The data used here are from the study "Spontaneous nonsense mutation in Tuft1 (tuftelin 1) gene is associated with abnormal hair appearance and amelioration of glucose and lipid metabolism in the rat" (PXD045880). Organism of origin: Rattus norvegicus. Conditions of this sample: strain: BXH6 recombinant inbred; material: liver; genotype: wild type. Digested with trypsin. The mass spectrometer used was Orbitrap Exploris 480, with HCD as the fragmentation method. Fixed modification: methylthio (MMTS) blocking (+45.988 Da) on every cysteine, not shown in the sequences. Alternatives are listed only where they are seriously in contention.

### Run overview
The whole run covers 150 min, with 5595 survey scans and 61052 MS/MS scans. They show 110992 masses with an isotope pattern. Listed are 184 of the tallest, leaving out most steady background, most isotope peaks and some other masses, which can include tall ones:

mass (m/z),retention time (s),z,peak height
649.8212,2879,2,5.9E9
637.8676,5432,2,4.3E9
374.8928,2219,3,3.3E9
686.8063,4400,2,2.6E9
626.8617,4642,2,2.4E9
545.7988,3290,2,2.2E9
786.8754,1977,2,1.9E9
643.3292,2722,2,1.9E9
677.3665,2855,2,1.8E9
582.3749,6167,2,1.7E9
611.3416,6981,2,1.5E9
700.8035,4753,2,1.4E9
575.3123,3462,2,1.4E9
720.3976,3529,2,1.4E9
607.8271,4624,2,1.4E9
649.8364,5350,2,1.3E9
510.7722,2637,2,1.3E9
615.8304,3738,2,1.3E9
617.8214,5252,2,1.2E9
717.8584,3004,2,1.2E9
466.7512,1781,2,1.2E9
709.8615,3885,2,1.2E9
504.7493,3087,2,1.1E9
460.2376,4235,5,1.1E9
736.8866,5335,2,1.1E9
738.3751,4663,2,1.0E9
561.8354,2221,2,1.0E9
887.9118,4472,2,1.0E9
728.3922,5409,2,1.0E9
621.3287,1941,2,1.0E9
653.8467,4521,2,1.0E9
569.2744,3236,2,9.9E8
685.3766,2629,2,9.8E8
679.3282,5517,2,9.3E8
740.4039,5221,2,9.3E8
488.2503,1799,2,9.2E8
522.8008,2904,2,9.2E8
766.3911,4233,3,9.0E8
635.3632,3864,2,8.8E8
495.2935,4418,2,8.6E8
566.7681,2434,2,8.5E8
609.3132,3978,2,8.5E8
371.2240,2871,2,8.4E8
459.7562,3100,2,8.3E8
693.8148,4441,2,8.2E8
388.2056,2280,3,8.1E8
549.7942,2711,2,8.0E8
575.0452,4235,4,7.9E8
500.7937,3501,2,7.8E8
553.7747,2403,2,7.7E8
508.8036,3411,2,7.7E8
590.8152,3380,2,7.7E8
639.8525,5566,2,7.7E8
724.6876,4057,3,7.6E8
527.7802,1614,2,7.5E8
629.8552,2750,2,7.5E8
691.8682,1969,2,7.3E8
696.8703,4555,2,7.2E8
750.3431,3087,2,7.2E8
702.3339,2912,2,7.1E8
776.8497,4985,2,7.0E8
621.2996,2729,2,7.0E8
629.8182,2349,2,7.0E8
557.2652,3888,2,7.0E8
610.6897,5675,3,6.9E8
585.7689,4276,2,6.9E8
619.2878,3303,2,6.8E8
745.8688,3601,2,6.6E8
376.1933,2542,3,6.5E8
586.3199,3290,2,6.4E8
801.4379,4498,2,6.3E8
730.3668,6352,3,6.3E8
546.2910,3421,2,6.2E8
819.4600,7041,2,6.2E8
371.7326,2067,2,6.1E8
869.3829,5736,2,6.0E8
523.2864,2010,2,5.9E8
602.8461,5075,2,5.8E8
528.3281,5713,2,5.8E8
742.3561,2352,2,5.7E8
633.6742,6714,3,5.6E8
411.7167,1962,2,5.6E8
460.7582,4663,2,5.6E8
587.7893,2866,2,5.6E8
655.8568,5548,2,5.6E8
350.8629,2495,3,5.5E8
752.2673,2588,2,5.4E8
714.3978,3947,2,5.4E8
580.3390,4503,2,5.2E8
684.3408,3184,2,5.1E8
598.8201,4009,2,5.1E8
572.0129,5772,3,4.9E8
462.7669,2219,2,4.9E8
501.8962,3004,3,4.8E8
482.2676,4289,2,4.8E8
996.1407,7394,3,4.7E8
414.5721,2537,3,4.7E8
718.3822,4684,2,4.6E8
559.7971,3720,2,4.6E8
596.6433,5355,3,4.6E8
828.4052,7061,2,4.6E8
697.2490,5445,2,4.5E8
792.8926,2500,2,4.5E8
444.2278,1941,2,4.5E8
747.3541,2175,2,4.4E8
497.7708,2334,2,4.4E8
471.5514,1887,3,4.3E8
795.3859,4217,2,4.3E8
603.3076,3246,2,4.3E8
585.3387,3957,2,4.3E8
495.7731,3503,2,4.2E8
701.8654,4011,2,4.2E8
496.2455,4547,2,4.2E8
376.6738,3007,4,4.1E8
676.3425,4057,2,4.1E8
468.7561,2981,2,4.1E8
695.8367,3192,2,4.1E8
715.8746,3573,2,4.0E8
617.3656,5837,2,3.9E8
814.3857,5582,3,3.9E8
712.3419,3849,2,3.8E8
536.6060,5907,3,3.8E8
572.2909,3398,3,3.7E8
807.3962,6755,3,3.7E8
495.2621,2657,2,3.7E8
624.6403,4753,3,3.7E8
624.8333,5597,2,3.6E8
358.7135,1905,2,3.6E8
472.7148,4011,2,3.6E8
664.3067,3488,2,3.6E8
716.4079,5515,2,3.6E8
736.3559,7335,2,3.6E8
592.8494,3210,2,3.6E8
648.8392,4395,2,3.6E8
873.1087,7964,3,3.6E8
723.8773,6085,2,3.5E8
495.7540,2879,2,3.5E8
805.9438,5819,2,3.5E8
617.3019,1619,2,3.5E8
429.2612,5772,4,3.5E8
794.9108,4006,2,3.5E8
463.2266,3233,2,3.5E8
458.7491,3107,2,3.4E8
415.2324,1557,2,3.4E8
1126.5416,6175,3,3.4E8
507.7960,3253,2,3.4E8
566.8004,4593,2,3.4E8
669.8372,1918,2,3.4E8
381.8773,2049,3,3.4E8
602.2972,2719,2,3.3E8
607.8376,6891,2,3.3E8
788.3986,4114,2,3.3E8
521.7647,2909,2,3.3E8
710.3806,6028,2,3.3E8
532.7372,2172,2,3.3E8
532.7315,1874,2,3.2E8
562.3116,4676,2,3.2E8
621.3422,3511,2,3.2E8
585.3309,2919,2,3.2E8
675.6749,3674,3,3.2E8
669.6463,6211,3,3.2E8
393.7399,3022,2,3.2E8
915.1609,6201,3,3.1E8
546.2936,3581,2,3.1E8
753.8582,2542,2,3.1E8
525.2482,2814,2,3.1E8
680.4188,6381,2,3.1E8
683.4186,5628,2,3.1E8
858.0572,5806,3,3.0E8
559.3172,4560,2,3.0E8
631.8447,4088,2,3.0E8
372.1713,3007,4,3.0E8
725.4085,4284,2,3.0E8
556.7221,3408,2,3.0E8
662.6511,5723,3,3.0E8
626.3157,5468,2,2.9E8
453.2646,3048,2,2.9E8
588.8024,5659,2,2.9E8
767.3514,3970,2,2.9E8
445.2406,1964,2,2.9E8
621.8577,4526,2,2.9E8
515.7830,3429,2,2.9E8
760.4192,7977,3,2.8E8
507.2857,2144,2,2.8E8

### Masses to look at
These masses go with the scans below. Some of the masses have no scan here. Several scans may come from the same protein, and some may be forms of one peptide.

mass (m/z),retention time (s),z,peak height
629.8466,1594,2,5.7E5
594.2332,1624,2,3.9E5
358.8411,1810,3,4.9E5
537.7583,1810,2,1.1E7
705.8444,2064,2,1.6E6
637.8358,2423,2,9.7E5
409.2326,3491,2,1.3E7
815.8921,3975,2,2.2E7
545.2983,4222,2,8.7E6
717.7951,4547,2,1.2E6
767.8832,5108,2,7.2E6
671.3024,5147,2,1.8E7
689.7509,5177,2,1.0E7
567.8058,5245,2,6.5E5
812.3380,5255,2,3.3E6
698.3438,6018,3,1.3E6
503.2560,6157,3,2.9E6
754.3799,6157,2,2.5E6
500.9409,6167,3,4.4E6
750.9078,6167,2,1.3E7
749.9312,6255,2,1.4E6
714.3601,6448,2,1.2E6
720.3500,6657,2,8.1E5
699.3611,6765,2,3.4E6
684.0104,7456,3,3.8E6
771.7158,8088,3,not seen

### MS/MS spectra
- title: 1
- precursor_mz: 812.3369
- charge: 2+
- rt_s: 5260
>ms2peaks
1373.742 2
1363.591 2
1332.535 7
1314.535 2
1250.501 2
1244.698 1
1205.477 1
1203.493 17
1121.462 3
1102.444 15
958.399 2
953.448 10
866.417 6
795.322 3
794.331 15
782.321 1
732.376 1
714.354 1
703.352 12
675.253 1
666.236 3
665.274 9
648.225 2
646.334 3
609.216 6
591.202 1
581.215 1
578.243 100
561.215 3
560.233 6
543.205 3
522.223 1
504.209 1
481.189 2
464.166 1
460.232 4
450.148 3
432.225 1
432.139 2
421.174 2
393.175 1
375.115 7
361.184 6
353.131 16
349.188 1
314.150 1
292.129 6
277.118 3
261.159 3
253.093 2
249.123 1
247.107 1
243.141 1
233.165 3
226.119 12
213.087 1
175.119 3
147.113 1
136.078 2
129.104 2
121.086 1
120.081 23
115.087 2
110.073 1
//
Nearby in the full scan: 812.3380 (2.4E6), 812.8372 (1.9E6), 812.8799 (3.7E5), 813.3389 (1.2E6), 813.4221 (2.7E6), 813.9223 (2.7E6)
Annotated peaks: 120.081 (imm(F)) | 1203.493 (y10) | 1102.444 (y9) | 703.352 (y6) | 953.448 (y8) | 1332.535 (y11) | 866.417 (y7) | 292.129 (b3) | 361.184 (y3) | 175.119 (y1) | 646.334 (y5) | 1314.535 (y11-H2O) | 421.174 (b4) | 136.078 (imm(Y)) | 393.175 (a4) | 504.209 (b5-H2O) | 522.223 (b5) | 121.086 (imm(F) isotope)
Best match: SGFETCSYGWVGER [0.99]
Protein: Lymphatic vessel endothelial hyaluronan receptor 1 (Lyve1, A0ABK0LFD9)

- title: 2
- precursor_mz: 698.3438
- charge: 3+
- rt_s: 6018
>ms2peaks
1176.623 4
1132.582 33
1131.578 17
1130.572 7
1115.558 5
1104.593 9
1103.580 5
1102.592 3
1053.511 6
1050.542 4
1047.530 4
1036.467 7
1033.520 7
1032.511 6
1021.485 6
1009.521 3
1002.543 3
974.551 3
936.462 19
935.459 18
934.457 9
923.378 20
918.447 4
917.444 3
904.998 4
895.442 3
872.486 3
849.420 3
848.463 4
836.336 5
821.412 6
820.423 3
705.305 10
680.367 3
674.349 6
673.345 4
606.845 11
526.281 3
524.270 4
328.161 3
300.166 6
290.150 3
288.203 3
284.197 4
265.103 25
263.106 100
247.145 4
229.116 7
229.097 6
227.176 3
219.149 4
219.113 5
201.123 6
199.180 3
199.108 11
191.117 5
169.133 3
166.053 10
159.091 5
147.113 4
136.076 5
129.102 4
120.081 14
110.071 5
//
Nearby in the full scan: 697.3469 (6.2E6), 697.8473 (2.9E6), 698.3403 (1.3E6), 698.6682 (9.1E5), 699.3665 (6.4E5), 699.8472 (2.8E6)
Annotated peaks: 923.378 (y8) | 705.305 (y6) | 1036.467 (y9) | 300.166 (a4) | 229.097 (b3) | 159.091 (imm(W)) | 836.336 (y7) | 147.113 (y1) | 129.102 (y1-H2O) | 328.161 (b4)
Best match: GGNVLITDTWISMGQEDEK [0.90]
Protein: Ornithine transcarbamylase, mitochondrial (Otc, P00481)

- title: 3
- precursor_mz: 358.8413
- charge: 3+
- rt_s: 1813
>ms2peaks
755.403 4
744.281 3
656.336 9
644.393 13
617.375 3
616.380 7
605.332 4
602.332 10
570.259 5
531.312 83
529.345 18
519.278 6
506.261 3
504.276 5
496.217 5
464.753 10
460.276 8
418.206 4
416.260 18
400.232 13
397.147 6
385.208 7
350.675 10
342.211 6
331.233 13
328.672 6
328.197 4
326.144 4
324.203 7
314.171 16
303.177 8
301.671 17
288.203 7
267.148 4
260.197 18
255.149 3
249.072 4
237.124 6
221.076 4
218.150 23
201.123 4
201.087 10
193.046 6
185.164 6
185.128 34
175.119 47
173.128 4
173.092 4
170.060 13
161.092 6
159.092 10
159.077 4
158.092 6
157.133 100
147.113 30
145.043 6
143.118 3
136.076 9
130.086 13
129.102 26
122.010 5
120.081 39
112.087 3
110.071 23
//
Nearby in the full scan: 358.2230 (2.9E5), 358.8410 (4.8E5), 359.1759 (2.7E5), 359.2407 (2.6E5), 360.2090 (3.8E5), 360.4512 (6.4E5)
Annotated peaks: 147.113 (y1) | 129.102 (y1-H2O) | 110.071 (imm(H)) | 260.197 (y2) | 130.086 (y1-NH3) | 656.336 (y6) | 328.672 (y6++) | 519.278 (y5) | 193.046 (a2) | 755.403 (y7)
Best match: ACVVHGSDLK [0.90]
Protein: Sodium/potassium-transporting ATPase subunit alpha-1 (Atp1a1, P06685) (or a close relative)

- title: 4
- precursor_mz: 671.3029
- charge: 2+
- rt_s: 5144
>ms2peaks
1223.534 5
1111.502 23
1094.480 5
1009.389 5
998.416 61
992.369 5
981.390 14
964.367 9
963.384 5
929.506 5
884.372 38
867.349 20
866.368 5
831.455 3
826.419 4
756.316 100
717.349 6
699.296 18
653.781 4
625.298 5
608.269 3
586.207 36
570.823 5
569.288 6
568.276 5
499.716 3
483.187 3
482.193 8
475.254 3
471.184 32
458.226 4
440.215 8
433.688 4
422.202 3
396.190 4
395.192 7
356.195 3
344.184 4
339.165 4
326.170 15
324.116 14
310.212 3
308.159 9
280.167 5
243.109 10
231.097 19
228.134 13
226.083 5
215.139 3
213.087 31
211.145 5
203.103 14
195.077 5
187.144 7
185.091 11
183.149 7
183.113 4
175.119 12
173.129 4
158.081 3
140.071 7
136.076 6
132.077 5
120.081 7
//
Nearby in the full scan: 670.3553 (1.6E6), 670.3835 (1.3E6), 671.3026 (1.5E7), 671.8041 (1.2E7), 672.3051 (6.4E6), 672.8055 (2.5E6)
Annotated peaks: 756.316 (y6) | 998.416 (y8) | 884.372 (y7) | 586.207 (y4) | 471.184 (y3) | 213.087 (b2-H2O) | 1111.502 (y9) | 867.349 (y7-NH3) | 231.097 (b2) | 699.296 (y5) | 326.170 (b3-H2O) | 203.103 (a2) | 981.390 (y8-NH3) | 324.116 (y2) | 228.134 (int(LN)) | 175.119 (y1) | 243.109 (int(NQ)) | 440.215 (b4-H2O) | 120.081 (imm(F)) | 187.144 (int(TL-CO)) | 568.276 (b5-H2O) | 866.368 (y7-H2O) | 625.298 (b6-H2O) | 1094.480 (y9-NH3) | 458.226 (b4) | 344.184 (b3) | 433.688 (y7-H2O++) | 215.139 (int(TL)) | 499.716 (y8++) | 356.195 (int(LNQ))
Best match: ETLNQGLDFCR [0.99]
Protein: Lanosterol synthase (Lss, P48450)

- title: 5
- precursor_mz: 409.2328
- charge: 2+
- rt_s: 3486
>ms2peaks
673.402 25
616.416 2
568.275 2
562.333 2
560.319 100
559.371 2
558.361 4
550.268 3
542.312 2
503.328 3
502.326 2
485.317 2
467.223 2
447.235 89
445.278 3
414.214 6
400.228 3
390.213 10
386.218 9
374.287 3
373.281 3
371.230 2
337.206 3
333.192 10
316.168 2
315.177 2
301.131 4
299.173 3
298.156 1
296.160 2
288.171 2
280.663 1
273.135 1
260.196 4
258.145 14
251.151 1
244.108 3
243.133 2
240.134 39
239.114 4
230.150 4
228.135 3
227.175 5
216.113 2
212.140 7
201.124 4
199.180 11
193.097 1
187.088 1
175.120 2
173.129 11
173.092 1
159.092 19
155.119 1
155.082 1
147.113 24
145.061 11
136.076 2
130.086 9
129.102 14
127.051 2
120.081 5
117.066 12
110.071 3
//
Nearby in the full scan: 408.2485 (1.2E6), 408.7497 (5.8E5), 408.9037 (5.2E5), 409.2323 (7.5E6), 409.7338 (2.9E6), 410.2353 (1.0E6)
Annotated peaks: 560.319 (y5) | 447.235 (y4) | 240.134 (b3-H2O) | 673.402 (y6) | 147.113 (y1) | 159.092 (imm(W)) | 258.145 (b3) | 129.102 (y1-H2O) | 117.066 (a2) | 173.129 (int(SI-CO)) | 145.061 (b2) | 199.180 (int(IL-CO)) | 390.213 (y3) | 333.192 (y2) | 130.086 (y1-NH3) | 414.214 (int(LGGW)) | 227.175 (int(IL)) | 230.150 (a3) | 301.131 (int(GGW)) | 201.124 (int(SI)) | 228.135 (int(LGG)) | 400.228 (precursor-H2O++) | 337.206 (y6++) | 244.108 (int(GW)) | 127.051 (b2-H2O) | 371.230 (b4) | 216.113 (int(GW-CO)) | 316.168 (y2-NH3) | 280.663 (y5++)
Best match: GSILGGWK [0.99]
Protein: a variant or close relative of Alcohol dehydrogenase 1 (Adh1, P06757)

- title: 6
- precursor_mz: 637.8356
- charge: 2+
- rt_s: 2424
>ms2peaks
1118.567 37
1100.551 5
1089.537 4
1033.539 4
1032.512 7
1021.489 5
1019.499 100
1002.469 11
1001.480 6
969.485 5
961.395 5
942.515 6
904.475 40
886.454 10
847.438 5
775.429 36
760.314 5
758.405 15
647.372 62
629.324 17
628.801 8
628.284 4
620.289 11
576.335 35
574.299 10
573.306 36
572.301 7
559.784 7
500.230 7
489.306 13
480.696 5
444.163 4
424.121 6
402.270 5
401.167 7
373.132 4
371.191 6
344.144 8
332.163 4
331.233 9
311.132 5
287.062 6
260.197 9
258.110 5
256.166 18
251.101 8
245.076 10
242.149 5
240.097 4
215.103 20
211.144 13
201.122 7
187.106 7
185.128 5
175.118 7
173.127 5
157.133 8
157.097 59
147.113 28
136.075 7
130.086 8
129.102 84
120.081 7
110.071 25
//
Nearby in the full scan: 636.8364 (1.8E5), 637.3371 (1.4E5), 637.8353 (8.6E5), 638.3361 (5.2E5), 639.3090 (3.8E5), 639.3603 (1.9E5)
Annotated peaks: 1019.499 (y10) | 129.102 (a2) | 647.372 (y7) | 157.097 (b2) | 904.475 (y9) | 1118.567 (y11) | 775.429 (y8) | 576.335 (y6) | 147.113 (y1) | 215.103 (int(VD)) | 256.166 (b3) | 629.324 (precursor-NH3++) | 758.405 (y8-NH3) | 489.306 (y5) | 1002.469 (y10-NH3) | 886.454 (y9-H2O) | 245.076 (int(DE)) | 260.197 (y2) | 331.233 (y3) | 130.086 (y1-NH3) | 157.133 (int(AL-CO)) | 344.144 (int(VDE)) | 187.106 (int(VD-CO)) | 559.784 (y11++) | 500.230 (b5) | 371.191 (b4) | 1001.480 (y10-H2O) | 258.110 (int(EQ)) | 402.270 (y4) | 1100.551 (y11-H2O) | 185.128 (int(AL)) | 373.132 (int(DEQ)) | 240.097 (int(EQ-H2O))
Best match: GVVDEQASSAALK [0.99]
Protein: Protein phosphatase 1 regulatory subunit 21 (Ppp1r21, F1LYZ8)

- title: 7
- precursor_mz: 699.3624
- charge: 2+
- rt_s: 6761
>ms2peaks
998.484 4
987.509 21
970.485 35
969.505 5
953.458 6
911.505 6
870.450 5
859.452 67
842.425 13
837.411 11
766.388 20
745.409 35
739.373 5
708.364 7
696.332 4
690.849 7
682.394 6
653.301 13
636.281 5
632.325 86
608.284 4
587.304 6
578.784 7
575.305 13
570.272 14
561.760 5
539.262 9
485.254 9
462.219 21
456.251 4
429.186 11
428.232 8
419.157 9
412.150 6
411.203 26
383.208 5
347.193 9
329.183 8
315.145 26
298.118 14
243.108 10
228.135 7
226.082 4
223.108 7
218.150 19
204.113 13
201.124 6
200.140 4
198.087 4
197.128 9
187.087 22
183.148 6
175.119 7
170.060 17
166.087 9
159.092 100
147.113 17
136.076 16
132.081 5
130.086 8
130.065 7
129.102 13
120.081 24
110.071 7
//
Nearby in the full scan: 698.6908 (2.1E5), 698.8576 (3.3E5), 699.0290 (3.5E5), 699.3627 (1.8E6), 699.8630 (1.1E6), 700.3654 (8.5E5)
Annotated peaks: 159.092 (imm(W)) | 632.325 (y6) | 859.452 (y8) | 970.485 (y9-NH3) | 745.409 (y7) | 315.145 (int(WQ)) | 411.203 (b3) | 462.219 (y4) | 987.509 (y9) | 766.388 (b6) | 218.150 (y2) | 147.113 (y1) | 842.425 (y8-NH3) | 653.301 (b5) | 129.102 (y1-H2O) | 575.305 (y5) | 429.186 (int(WQN)) | 243.108 (int(QN)) | 539.262 (b4) | 197.128 (a2) | 347.193 (y3) | 485.254 (y9-H2O++) | 130.086 (y1-NH3) | 329.183 (y3-H2O) | 428.232 (int(IWQ)) | 228.135 (int(NL)) | 578.784 (y10-NH3++) | 690.849 (precursor-NH3++) | 587.304 (y10++) | 201.124 (y2-NH3) | 636.281 (b5-NH3) | 383.208 (a3) | 969.505 (y9-H2O) | 200.140 (y2-H2O)
Best match: [Gln->pyro-Glu]-QIWQNLGLDEAK [0.99]
Protein: Alanine--tRNA ligase, cytoplasmic (Aars1, P50475)

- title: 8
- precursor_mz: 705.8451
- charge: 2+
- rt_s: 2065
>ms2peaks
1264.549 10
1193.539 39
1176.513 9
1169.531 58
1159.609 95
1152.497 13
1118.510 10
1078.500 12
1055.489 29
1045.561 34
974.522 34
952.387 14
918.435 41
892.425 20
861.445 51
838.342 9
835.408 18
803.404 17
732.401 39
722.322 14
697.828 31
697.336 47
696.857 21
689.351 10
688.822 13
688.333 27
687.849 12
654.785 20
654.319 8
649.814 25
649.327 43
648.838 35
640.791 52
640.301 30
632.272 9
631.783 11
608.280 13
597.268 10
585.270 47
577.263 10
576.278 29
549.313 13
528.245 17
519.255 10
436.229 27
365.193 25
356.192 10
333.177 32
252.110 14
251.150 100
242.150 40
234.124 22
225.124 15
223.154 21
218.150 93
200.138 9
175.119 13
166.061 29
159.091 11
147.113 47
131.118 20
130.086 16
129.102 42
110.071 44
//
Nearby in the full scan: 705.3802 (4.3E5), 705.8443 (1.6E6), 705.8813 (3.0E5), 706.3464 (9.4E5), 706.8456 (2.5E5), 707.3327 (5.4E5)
Annotated peaks: 218.150 (y2) | 1169.531 (y10) | 640.791 (y11-NH3++) | 697.336 (precursor-NH3++) | 585.270 (y10++) | 147.113 (y1) | 110.071 (imm(H)) | 129.102 (y1-H2O) | 918.435 (y8) | 242.150 (b2) | 1193.539 (b10) | 333.177 (y3) | 640.301 (y11-H2O++) | 576.278 (y5) | 1055.489 (y9) | 892.425 (b8) | 835.408 (b7) | 803.404 (y7) | 528.245 (y9++) | 130.086 (y1-NH3) | 225.124 (b2-NH3) | 252.110 (int(NH)) | 722.322 (b6) | 608.280 (b5) | 1152.497 (y10-NH3) | 1078.500 (b9) | 159.091 (imm(W)) | 519.255 (y4) | 356.192 (b3) | 597.268 (b10++) | 1176.513 (b10-NH3) | 200.138 (y2-H2O)
Best match: IQNHDNLGWDAK [0.99]
Protein: Iron-sulfur clusters transporter ABCB7, mitochondrial (Abcb7, Q704E8)

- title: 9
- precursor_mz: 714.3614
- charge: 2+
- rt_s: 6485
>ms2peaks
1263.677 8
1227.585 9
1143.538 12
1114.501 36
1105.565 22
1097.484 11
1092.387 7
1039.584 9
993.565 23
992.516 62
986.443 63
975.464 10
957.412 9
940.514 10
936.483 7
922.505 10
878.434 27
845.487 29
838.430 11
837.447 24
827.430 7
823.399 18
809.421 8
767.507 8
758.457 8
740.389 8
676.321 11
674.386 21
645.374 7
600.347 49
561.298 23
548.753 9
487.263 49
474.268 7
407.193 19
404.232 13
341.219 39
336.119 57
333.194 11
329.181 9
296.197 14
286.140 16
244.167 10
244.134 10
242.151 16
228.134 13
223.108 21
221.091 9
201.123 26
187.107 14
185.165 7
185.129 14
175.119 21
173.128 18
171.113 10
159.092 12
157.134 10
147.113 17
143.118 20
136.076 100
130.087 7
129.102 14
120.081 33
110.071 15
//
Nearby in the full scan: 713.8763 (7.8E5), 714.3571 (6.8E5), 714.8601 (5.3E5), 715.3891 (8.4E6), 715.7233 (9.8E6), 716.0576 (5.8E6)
Annotated peaks: 136.076 (imm(Y)) | 986.443 (y8) | 1114.501 (y9) | 201.123 (b2) | 837.447 (y7) | 561.298 (y5) | 175.119 (y1) | 674.386 (y6) | 173.128 (a2) | 296.197 (b3-H2O) | 1097.484 (y9-NH3) | 329.181 (y6-NH3++) | 548.753 (y9-H2O++) | 1227.585 (y10) | 474.268 (y4)
Best match: LSIQCYLSALDR [0.99]
Protein: Hydroxymethylglutaryl-CoA synthase, cytoplasmic (Hmgcs1, P17425)

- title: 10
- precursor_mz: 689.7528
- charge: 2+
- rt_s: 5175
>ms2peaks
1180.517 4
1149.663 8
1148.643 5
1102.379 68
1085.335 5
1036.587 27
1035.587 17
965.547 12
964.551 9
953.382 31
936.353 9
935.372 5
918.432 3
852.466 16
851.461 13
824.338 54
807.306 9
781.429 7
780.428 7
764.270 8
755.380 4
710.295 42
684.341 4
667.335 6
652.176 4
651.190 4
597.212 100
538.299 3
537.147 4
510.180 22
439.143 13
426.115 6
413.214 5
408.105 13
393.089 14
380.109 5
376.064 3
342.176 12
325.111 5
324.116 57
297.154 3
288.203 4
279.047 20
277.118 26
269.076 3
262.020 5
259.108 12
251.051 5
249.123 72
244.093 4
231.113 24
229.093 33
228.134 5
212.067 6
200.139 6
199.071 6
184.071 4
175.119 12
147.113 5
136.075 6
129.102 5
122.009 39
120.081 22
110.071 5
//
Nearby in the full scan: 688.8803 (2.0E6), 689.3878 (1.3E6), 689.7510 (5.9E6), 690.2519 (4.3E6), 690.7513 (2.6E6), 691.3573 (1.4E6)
Annotated peaks: 597.212 (y5) | 249.123 (a2) | 1102.379 (y9) | 324.116 (y2) | 824.338 (y7) | 710.295 (y6) | 953.382 (y8) | 277.118 (b2) | 510.180 (y4) | 120.081 (imm(F)) | 279.047 (int(CE)) | 393.089 (int(CEN)) | 439.143 (y3) | 408.105 (b3-H2O) | 175.119 (y1) | 259.108 (b2-H2O) | 807.306 (y7-NH3) | 936.353 (y8-NH3) | 764.270 (b6-H2O) | 426.115 (b3) | 200.139 (int(NL-CO)) | 935.372 (y8-H2O) | 228.134 (int(NL)) | 251.051 (int(CE-CO)) | 244.093 (int(EN)) | 537.147 (b4-H2O) | 651.190 (b5-H2O) | 652.176 (b5-NH3)
Best match: EFCENLSADCR [0.99]
Protein: Protein phosphatase 2 scaffold subunit A alpha (Ppp2r1a, A0ABK0LN53)
Further peaks fit a co-eluting peptide: NNIALALEVTYR [z=2] - 229.093 (b2) | 342.176 (b3) | 413.214 (b4) | 538.299 (y4) | 780.428 (y6) | 851.461 (y7) | 964.551 (y8) | 1035.587 (y9)

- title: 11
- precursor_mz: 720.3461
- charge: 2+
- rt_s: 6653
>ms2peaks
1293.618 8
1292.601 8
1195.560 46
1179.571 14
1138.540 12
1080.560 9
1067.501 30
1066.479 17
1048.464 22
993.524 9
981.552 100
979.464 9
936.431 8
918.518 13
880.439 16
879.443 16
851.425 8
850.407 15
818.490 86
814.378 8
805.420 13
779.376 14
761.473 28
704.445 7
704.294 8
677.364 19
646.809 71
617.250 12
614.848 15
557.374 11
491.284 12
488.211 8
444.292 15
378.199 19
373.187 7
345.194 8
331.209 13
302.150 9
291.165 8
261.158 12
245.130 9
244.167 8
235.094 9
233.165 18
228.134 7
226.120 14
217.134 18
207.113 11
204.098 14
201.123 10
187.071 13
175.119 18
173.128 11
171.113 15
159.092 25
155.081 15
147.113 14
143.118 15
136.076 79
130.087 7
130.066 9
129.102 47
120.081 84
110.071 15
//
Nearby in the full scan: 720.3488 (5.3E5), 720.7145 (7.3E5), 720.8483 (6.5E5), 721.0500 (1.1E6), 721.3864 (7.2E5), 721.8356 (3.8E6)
Annotated peaks: 120.081 (imm(F)) | 646.809 (y12++) | 129.102 (y1-H2O) | 1195.560 (y11) | 1067.501 (y9) | 159.092 (imm(W)) | 378.199 (y4) | 677.364 (y6) | 217.134 (a2) | 147.113 (y1) | 226.120 (int(PGA)) | 805.420 (y7) | 491.284 (y5) | 1138.540 (y10) | 302.150 (b3) | 245.130 (b2) | 345.194 (a4) | 291.165 (y3) | 373.187 (b4) | 130.087 (y1-NH3)
Best match: FPGACLQWLSGSK [0.99]
Protein: Cytochrome P450 4A14 (Cyp4a14, P20817)

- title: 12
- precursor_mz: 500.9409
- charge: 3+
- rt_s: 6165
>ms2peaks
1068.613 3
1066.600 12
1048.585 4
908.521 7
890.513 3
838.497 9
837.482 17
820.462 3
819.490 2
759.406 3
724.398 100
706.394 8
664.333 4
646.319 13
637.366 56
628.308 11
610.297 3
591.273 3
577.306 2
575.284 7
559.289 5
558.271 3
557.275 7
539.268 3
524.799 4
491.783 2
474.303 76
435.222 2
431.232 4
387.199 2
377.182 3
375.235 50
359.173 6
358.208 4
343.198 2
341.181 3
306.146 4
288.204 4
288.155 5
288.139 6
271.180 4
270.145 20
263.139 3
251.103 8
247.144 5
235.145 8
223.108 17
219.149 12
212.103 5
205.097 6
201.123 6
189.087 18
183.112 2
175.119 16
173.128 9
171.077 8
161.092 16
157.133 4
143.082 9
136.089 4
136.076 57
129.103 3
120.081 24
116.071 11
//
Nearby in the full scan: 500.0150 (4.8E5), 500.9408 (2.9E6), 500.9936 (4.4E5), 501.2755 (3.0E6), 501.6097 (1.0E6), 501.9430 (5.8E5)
Annotated peaks: 724.398 (y6) | 474.303 (y4) | 136.076 (imm(Y)) | 637.366 (y5) | 375.235 (y3) | 120.081 (imm(F)) | 270.145 (b3-H2O) | 189.087 (b2) | 837.482 (y7) | 223.108 (int(SY-CO)) | 175.119 (y1) | 161.092 (a2) | 646.319 (b7-H2O) | 219.149 (int(VF-CO)) | 173.128 (int(TV-CO)) | 235.145 (int(YV-CO)) | 706.394 (y6-H2O) | 251.103 (int(SY)) | 171.077 (b2-H2O) | 908.521 (y8) | 575.284 (b6-H2O) | 201.123 (int(TV)) | 205.097 (int(FG)) | 288.155 (b3) | 247.144 (int(VF)) | 1048.585 (y10-H2O) | 288.204 (y2) | 664.333 (b7) | 271.180 (y2-NH3) | 306.146 (int(FGT)) | 358.208 (y3-NH3) | 759.406 (b8-H2O) | 890.513 (y8-H2O) | 377.182 (int(FGTA)) | 263.139 (int(YV)) | 820.462 (y7-NH3) | 435.222 (b4) | 183.112 (int(TV-H2O)) | 343.198 (int(GTAL))
Best match: STVFGTALSYVSLR [0.99]
Protein: Lanosterol synthase (Lss, P48450)

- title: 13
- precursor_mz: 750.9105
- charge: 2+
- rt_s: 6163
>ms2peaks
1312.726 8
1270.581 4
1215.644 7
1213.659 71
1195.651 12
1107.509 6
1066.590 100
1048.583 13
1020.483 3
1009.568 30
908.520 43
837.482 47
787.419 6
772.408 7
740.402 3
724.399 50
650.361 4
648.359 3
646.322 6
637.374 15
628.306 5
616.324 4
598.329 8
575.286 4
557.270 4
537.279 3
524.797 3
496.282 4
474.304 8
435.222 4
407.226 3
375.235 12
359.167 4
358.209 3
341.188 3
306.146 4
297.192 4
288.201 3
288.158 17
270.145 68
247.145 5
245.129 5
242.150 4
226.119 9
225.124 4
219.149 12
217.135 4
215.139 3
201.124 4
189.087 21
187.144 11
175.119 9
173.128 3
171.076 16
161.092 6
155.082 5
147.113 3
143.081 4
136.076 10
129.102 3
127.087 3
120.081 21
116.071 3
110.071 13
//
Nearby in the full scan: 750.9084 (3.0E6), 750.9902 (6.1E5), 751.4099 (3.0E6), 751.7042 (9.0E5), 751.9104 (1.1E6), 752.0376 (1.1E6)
The same neutral mass as scan 12, at another charge and at about the same time. The peaks in common include that scan's b4, y1, y2, y3, y4, y6, y7 and y8.
Annotated peaks: 1066.590 (y10) | 1213.659 (y11) | 270.145 (b3-H2O) | 724.399 (y6) | 837.482 (y7) | 908.520 (y8) | 1009.568 (y9) | 120.081 (imm(F)) | 189.087 (b2) | 288.158 (b3) | 171.076 (b2-H2O) | 1048.583 (y10-H2O) | 375.235 (y3) | 219.149 (int(VF-CO)) | 1195.651 (y11-H2O) | 136.076 (imm(Y)) | 175.119 (y1) | 474.304 (y4) | 598.329 (y11-H2O++) | 1312.726 (y12) | 161.092 (a2) | 646.322 (b7-H2O) | 247.145 (int(VF)) | 201.124 (int(TV)) | 496.282 (y9-H2O++) | 575.286 (b6-H2O) | 435.222 (b4) | 306.146 (int(FGT)) | 524.797 (y10-H2O++) | 407.226 (a4) | 358.209 (y3-NH3) | 173.128 (int(TV-CO)) | 648.359 (y12-NH3++) | 288.201 (y2)
Best match: STVFGTALSYVSLR [0.99]
Protein: Lanosterol synthase (Lss, P48450)

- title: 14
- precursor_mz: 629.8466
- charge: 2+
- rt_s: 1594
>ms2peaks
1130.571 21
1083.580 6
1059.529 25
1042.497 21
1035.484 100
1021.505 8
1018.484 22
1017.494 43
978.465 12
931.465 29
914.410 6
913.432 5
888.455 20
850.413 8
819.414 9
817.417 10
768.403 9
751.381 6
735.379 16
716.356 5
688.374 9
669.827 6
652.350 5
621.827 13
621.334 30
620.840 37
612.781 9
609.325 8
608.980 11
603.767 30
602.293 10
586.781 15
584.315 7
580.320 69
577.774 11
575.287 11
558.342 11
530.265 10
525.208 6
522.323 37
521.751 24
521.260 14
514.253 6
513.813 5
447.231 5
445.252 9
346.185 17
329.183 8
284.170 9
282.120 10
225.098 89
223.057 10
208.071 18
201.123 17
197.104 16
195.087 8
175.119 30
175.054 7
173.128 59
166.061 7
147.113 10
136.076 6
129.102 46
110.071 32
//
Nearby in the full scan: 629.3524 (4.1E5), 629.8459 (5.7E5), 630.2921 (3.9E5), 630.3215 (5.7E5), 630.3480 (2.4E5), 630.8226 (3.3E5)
Annotated peaks: 1017.494 (y9) | 620.840 (precursor-H2O++) | 621.334 (precursor-NH3++) | 175.119 (y1) | 1130.571 (y10) | 888.455 (y8) | 575.287 (y5) | 817.417 (y7) | 688.374 (y6) | 447.231 (y4)
Best match: KLEAELQSNAR [0.99]
Protein: N-myc (and STAT) interactor (Nmi, A0ABK0L347)

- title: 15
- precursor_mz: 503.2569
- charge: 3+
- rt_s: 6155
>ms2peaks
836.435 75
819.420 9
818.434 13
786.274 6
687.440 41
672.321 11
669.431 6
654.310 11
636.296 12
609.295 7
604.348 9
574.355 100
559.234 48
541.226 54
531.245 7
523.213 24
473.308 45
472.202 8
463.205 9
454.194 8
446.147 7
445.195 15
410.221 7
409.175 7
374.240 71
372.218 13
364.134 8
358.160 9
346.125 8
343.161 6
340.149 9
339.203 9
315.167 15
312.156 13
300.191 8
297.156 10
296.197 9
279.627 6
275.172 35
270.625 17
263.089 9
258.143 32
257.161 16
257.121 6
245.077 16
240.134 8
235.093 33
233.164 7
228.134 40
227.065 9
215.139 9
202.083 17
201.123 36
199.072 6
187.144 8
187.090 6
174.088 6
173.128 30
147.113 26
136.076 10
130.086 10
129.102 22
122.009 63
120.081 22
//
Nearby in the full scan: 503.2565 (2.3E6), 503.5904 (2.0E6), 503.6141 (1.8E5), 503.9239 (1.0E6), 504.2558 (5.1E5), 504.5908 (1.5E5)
Annotated peaks: 574.355 (y5) | 836.435 (y7) | 374.240 (y3) | 541.226 (b5-H2O) | 559.234 (b5) | 473.308 (y4) | 687.440 (y6) | 228.134 (int(IN)) | 201.123 (int(SL)) | 275.172 (y2) | 235.093 (int(LC-CO)) | 258.143 (y2-NH3) | 173.128 (int(SL-CO)) | 147.113 (y1) | 129.102 (y1-H2O) | 202.083 (int(NS)) | 245.077 (b2) | 257.161 (y2-H2O) | 315.167 (int(INS)) | 818.434 (y7-H2O) | 672.321 (b6) | 654.310 (b6-H2O) | 297.156 (int(INS-H2O)) | 130.086 (y1-NH3) | 263.089 (int(LC)) | 358.160 (b3) | 227.065 (b2-H2O) | 215.139 (int(LT)) | 340.149 (b3-H2O) | 463.205 (int(SLCL)) | 346.125 (int(CLT-H2O)) | 300.191 (int(TVV)) | 454.194 (b4-H2O) | 364.134 (int(CLT)) | 187.144 (int(LT-CO)) | 472.202 (b4) | 174.088 (int(NS-CO)) | 669.431 (y6-H2O) | 343.161 (int(DIN))
Best match: EDINSLCLTVVQK [0.99]
Protein: Hydroxymethylglutaryl-CoA synthase, cytoplasmic (Hmgcs1, P17425)

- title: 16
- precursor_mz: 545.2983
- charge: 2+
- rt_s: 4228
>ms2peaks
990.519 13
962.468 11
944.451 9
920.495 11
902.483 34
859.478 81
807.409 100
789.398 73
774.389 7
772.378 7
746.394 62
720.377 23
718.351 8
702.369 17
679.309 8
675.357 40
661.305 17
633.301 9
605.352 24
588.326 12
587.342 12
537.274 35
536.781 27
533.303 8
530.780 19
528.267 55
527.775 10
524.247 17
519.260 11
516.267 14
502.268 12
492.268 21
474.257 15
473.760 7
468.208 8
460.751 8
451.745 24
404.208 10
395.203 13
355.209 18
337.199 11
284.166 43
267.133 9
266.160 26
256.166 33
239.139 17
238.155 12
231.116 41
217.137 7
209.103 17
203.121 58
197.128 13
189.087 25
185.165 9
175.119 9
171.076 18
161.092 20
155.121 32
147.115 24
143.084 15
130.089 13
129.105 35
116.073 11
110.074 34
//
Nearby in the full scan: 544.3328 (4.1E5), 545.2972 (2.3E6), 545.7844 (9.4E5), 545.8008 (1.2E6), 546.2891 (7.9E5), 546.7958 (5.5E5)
Annotated peaks: 859.478 (y7) | 746.394 (y6) | 203.121 (a2) | 231.116 (b2) | 675.357 (y5) | 536.781 (precursor-NH3++) | 990.519 (y8) | 502.268 (b5) | 588.326 (y4) | 175.119 (y1)
Best match: VMLASWVQR [0.99]
Protein: Ribosyldihydronicotinamide dehydrogenase [quinone] (Nqo2, Q6AY80)

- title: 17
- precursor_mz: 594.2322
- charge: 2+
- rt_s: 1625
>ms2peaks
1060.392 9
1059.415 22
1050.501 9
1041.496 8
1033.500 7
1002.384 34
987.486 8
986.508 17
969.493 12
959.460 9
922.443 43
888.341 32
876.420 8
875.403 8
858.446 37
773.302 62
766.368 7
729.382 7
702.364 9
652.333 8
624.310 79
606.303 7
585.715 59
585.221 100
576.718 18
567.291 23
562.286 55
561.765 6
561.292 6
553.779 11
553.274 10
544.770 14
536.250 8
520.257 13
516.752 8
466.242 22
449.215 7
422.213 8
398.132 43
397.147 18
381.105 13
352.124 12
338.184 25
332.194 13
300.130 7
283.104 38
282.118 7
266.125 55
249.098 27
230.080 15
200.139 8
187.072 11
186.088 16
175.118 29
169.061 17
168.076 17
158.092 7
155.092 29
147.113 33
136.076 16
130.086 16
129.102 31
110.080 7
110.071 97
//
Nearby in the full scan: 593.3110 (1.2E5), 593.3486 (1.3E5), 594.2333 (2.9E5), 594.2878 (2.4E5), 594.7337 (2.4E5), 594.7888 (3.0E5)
Annotated peaks: 585.221 (precursor-H2O++) | 624.310 (y5) | 773.302 (y6) | 585.715 (precursor-NH3++) | 398.132 (b4-NH3) | 283.104 (b3-NH3) | 1002.384 (y8) | 888.341 (y7) | 175.118 (y1) | 338.184 (y2) | 567.291 (y4) | 466.242 (y3) | 1059.415 (y9) | 397.147 (b4-H2O) | 168.076 (b2-H2O) | 169.061 (b2-NH3) | 136.076 (imm(Y)) | 186.088 (b2) | 230.080 (int(ND)) | 158.092 (a2) | 300.130 (b3) | 606.303 (y5-H2O) | 449.215 (y3-NH3) | 282.118 (b3-H2O)
Best match: QGNDCGTQYR [0.99]
Protein: Mitochondrial peptide methionine sulfoxide reductase (Msra, Q923M1)

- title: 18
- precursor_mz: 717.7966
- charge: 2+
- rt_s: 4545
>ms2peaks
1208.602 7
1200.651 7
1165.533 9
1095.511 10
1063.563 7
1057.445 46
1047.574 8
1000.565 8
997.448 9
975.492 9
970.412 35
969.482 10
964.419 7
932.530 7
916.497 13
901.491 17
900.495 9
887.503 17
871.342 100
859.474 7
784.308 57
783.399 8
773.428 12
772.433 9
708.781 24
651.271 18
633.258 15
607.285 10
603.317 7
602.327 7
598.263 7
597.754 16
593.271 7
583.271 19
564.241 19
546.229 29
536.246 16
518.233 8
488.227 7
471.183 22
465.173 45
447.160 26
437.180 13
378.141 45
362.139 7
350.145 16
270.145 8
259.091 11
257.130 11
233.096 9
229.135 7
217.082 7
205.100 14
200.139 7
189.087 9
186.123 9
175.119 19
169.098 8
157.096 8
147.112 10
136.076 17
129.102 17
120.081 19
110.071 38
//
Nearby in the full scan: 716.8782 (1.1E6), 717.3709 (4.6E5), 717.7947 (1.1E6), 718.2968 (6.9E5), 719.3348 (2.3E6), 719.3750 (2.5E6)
Annotated peaks: 871.342 (y7) | 784.308 (y6) | 1057.445 (y9) | 465.173 (b4) | 378.141 (b3) | 110.071 (imm(H)) | 970.412 (y8) | 546.229 (b5-H2O) | 447.160 (b4-H2O) | 708.781 (precursor-H2O++) | 471.183 (y3) | 175.119 (y1) | 120.081 (imm(F)) | 564.241 (b5) | 651.271 (b6) | 536.246 (a5) | 350.145 (a3) | 597.754 (y10++) | 633.258 (b6-H2O) | 437.180 (a4) | 189.087 (int(TD-CO)) | 217.082 (int(TD))
Best match: [Gln->pyro-Glu]-QEHSVSPTDFCR [0.99]
Protein: Mitochondrial Rho GTPase (Rhot1, A1L1L6)
Further peaks fit a co-eluting peptide: TMEAVQGLLEQGR [z=2] - 233.096 (b2) | 362.139 (b3) | 602.327 (y5) | 772.433 (y7) | 900.495 (y8)

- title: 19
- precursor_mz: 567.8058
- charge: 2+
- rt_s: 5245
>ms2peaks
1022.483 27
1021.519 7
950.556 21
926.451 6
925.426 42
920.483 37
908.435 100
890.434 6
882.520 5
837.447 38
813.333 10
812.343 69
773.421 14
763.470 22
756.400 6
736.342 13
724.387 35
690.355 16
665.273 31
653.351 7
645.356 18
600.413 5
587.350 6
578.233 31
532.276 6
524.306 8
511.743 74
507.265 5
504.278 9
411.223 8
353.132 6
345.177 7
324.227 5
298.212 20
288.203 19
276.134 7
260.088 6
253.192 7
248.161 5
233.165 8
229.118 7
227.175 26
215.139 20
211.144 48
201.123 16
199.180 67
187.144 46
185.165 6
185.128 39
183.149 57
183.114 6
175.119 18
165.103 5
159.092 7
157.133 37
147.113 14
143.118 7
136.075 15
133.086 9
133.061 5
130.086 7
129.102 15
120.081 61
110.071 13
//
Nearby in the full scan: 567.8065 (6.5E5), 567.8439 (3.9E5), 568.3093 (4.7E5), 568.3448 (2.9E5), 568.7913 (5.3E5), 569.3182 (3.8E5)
Annotated peaks: 908.435 (y8) | 199.180 (a2) | 227.175 (b2) | 298.212 (b3) | 288.203 (y2) | 175.119 (y1) | 736.342 (y6) | 1021.519 (y9) | 587.350 (y5)
Best match: IIATCGELLR [0.99]
Protein: Conserved oligomeric Golgi complex subunit 7 (Cog7, Q3T1G7)

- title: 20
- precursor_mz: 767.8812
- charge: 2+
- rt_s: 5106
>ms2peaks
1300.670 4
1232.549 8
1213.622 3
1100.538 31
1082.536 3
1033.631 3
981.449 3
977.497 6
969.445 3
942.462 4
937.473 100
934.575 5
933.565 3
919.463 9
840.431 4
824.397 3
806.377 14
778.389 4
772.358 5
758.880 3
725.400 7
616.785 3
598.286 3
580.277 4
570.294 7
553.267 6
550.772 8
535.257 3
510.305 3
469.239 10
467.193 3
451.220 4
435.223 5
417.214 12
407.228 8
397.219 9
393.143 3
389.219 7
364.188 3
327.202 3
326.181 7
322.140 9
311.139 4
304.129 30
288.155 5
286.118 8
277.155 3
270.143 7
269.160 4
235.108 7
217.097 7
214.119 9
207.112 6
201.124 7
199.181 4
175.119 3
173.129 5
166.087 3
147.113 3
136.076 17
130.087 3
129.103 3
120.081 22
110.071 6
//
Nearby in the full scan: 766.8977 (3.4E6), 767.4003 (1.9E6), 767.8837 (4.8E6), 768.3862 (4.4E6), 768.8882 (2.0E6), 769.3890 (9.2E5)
Annotated peaks: 937.473 (y9) | 1100.538 (y10) | 304.129 (b3-H2O) | 120.081 (imm(F)) | 136.076 (imm(Y)) | 417.214 (b4-H2O) | 469.239 (y9++) | 397.219 (y4) | 322.140 (b3) | 919.463 (y9-H2O) | 550.772 (y10++) | 407.228 (a4) | 235.108 (b2) | 570.294 (a5) | 326.181 (y3) | 725.400 (y7) | 270.143 (int(SSL-H2O)) | 201.124 (int(SL)) | 217.097 (b2-H2O) | 207.112 (a2) | 110.071 (imm(H)) | 288.155 (int(SSL)) | 173.129 (int(SL-CO)) | 435.223 (b4) | 269.160 (y2) | 451.220 (int(SSLY)) | 580.277 (b5-H2O) | 1213.622 (y11) | 510.305 (y5) | 277.155 (int(LY)) | 598.286 (b5) | 364.188 (int(SLY)) | 758.880 (precursor-H2O++)
Best match: FSSLYPDNTLAGHI [0.99]
Protein: Lanosterol synthase (Lss, P48450)

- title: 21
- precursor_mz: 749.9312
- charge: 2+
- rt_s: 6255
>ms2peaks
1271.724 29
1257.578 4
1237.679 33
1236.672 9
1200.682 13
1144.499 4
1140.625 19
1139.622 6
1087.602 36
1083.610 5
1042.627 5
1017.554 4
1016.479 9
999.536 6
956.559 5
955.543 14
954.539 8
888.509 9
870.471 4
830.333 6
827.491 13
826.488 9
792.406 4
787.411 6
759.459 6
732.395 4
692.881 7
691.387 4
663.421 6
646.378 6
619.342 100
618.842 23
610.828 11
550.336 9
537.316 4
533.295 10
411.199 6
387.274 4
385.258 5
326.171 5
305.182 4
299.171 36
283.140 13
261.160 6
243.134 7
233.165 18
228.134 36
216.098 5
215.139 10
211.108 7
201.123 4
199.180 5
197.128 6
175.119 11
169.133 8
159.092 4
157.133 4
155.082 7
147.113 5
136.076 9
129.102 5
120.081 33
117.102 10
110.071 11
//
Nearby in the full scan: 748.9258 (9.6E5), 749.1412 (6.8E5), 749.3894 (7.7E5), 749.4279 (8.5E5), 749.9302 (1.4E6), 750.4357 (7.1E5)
Annotated peaks: 228.134 (b2) | 299.171 (b3) | 1087.602 (y10) | 1271.724 (y12) | 1200.682 (y11) | 533.295 (y5) | 888.509 (y8) | 211.108 (b2-NH3) | 646.378 (y6) | 999.536 (y9-NH3) | 759.459 (y7) | 129.102 (y1-H2O) | 147.113 (y1) | 305.182 (y3) | 691.387 (y13-H2O++)
Best match: VQAIAQELLDLTGK [0.99]
Protein: Albumin superfamily member 1 (Albfm1, F7FAY5)
Further peaks fit a co-eluting peptide: LFPGQQYLYVLR [z=2] - 175.119 (y1) | 261.160 (b2) | 387.274 (y3) | 550.336 (y4) | 663.421 (y5) | 826.488 (y6) | 954.539 (y7) | 1139.622 (y9) | 1236.672 (y10)

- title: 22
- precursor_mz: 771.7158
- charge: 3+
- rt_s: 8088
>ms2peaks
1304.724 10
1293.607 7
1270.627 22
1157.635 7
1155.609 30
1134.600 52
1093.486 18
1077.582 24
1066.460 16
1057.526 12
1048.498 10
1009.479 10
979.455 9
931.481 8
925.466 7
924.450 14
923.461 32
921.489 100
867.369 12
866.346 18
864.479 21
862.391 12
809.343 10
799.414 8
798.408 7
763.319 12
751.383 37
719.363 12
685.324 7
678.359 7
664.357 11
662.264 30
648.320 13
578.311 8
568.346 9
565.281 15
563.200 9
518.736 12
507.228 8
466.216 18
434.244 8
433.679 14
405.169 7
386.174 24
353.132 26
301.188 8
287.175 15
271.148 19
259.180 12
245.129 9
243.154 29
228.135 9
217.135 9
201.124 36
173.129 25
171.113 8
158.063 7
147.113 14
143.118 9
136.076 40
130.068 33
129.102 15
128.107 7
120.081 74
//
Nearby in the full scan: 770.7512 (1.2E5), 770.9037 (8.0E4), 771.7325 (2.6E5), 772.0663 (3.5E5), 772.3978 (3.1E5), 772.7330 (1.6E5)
Annotated peaks: 921.489 (y9) | 120.081 (imm(F)) | 1134.600 (y12) | 751.383 (y7) | 201.124 (b2) | 353.132 (y3) | 173.129 (a2) | 1077.582 (y11) | 864.479 (y8) | 466.216 (y4) | 1066.460 (b11) | 129.102 (y1-H2O) | 565.281 (y5) | 147.113 (y1) | 862.391 (b9) | 763.319 (b8) | 664.357 (y6) | 1048.498 (y22-NH3++) | 1304.724 (y14) | 143.118 (int(AV-CO)) | 228.135 (int(GLG)) | 563.200 (int(PGSTCA)) | 171.113 (int(AV)) | 1293.607 (b14)
Best match: VTPGSTCAVFGLGGVGLSVVIGCK [0.90]
Protein: Alcohol dehydrogenase 1 (Adh1, P06757)

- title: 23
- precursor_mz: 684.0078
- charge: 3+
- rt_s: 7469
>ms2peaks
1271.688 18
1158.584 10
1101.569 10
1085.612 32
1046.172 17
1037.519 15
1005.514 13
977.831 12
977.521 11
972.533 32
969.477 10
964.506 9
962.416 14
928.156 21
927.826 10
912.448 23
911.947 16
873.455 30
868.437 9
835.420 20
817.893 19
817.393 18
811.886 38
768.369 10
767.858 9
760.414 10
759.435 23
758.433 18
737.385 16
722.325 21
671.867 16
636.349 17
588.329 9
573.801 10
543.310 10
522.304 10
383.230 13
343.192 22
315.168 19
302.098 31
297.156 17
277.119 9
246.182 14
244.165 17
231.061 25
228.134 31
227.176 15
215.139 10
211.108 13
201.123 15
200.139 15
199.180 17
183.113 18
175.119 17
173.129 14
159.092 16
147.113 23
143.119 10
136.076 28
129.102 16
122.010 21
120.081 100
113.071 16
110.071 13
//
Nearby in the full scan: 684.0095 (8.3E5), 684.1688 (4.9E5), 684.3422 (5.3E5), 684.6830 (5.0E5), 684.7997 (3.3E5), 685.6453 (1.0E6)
Annotated peaks: 811.886 (y13++) | 972.533 (y8) | 1085.612 (y9) | 228.134 (b2) | 873.455 (y7) | 136.076 (imm(Y)) | 912.448 (y15++ isotope) | 315.168 (b3) | 1271.688 (y10) | 758.433 (y6) | 636.349 (y10++) | 175.119 (y1) | 297.156 (b3-H2O) | 737.385 (y12++) | 911.947 (y15++) | 159.092 (imm(W)) | 671.867 (y11++) | 200.139 (a2) | 110.071 (imm(H)) | 211.108 (b2-NH3) | 522.304 (y4) | 543.310 (y9++) | 868.437 (y14++)
Best match: LNSLCMAWLVDHVYAIR [0.99]
Protein: Protein phosphatase 2 scaffold subunit A alpha (Ppp2r1a, A0ABK0LN53)

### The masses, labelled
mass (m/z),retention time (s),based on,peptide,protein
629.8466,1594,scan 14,KLEAELQSNAR,Nmi
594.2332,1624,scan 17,QGNDCGTQYR,Msra
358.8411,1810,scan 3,ACVVHGSDLK,Atp1a1 (or a close relative)
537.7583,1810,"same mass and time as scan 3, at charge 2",ACVVHGSDLK,Atp1a1 (or a close relative)
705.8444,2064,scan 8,IQNHDNLGWDAK,Abcb7
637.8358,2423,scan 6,GVVDEQASSAALK,Ppp1r21
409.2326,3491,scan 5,GSILGGWK,a variant or close relative of Adh1
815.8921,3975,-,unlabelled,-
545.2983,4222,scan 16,VMLASWVQR,Nqo2
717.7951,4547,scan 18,[Gln->pyro-Glu]-QEHSVSPTDFCR,Rhot1
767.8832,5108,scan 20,FSSLYPDNTLAGHI,Lss
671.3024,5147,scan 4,ETLNQGLDFCR,Lss
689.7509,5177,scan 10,EFCENLSADCR,Ppp2r1a
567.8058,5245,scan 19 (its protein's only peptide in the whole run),IIATCGELLR,Cog7 (rests on one peptide)
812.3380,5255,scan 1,SGFETCSYGWVGER,Lyve1
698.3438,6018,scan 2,GGNVLITDTWISMGQEDEK,Otc
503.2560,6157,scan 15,EDINSLCLTVVQK,Hmgcs1
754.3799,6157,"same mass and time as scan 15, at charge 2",EDINSLCLTVVQK,Hmgcs1
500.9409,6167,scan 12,STVFGTALSYVSLR,Lss
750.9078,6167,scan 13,STVFGTALSYVSLR,Lss
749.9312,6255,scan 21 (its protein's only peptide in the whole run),VQAIAQELLDLTGK,Albfm1 (rests on one peptide)
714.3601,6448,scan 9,LSIQCYLSALDR,Hmgcs1
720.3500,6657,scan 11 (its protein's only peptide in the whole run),FPGACLQWLSGSK,Cyp4a14 (rests on one peptide)
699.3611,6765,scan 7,[Gln->pyro-Glu]-QIWQNLGLDEAK,Aars1
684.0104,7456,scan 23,LNSLCMAWLVDHVYAIR,Ppp2r1a
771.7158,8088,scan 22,VTPGSTCAVFGLGGVGLSVVIGCK,Adh1

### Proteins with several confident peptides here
- Scans 4, 12, 13 and 20: 3 peptides of Lanosterol synthase (Lss, P48450). These scans cover residues 150-163, 559-569 and 720-733 of its 733 residues.
- Scans 5 and 22: 2 peptides of Alcohol dehydrogenase 1 (Adh1, P06757) or of its close relatives.
- Scans 9 and 15: 2 peptides of Hydroxymethylglutaryl-CoA synthase, cytoplasmic (Hmgcs1, P17425). These scans cover residues 63-75 and 220-231 of its 520 residues.
- Scans 10 and 23: 2 peptides of Protein phosphatase 2 scaffold subunit A alpha (Ppp2r1a, A0ABK0LN53). These scans cover residues 312-322 and 447-463 of its 593 residues.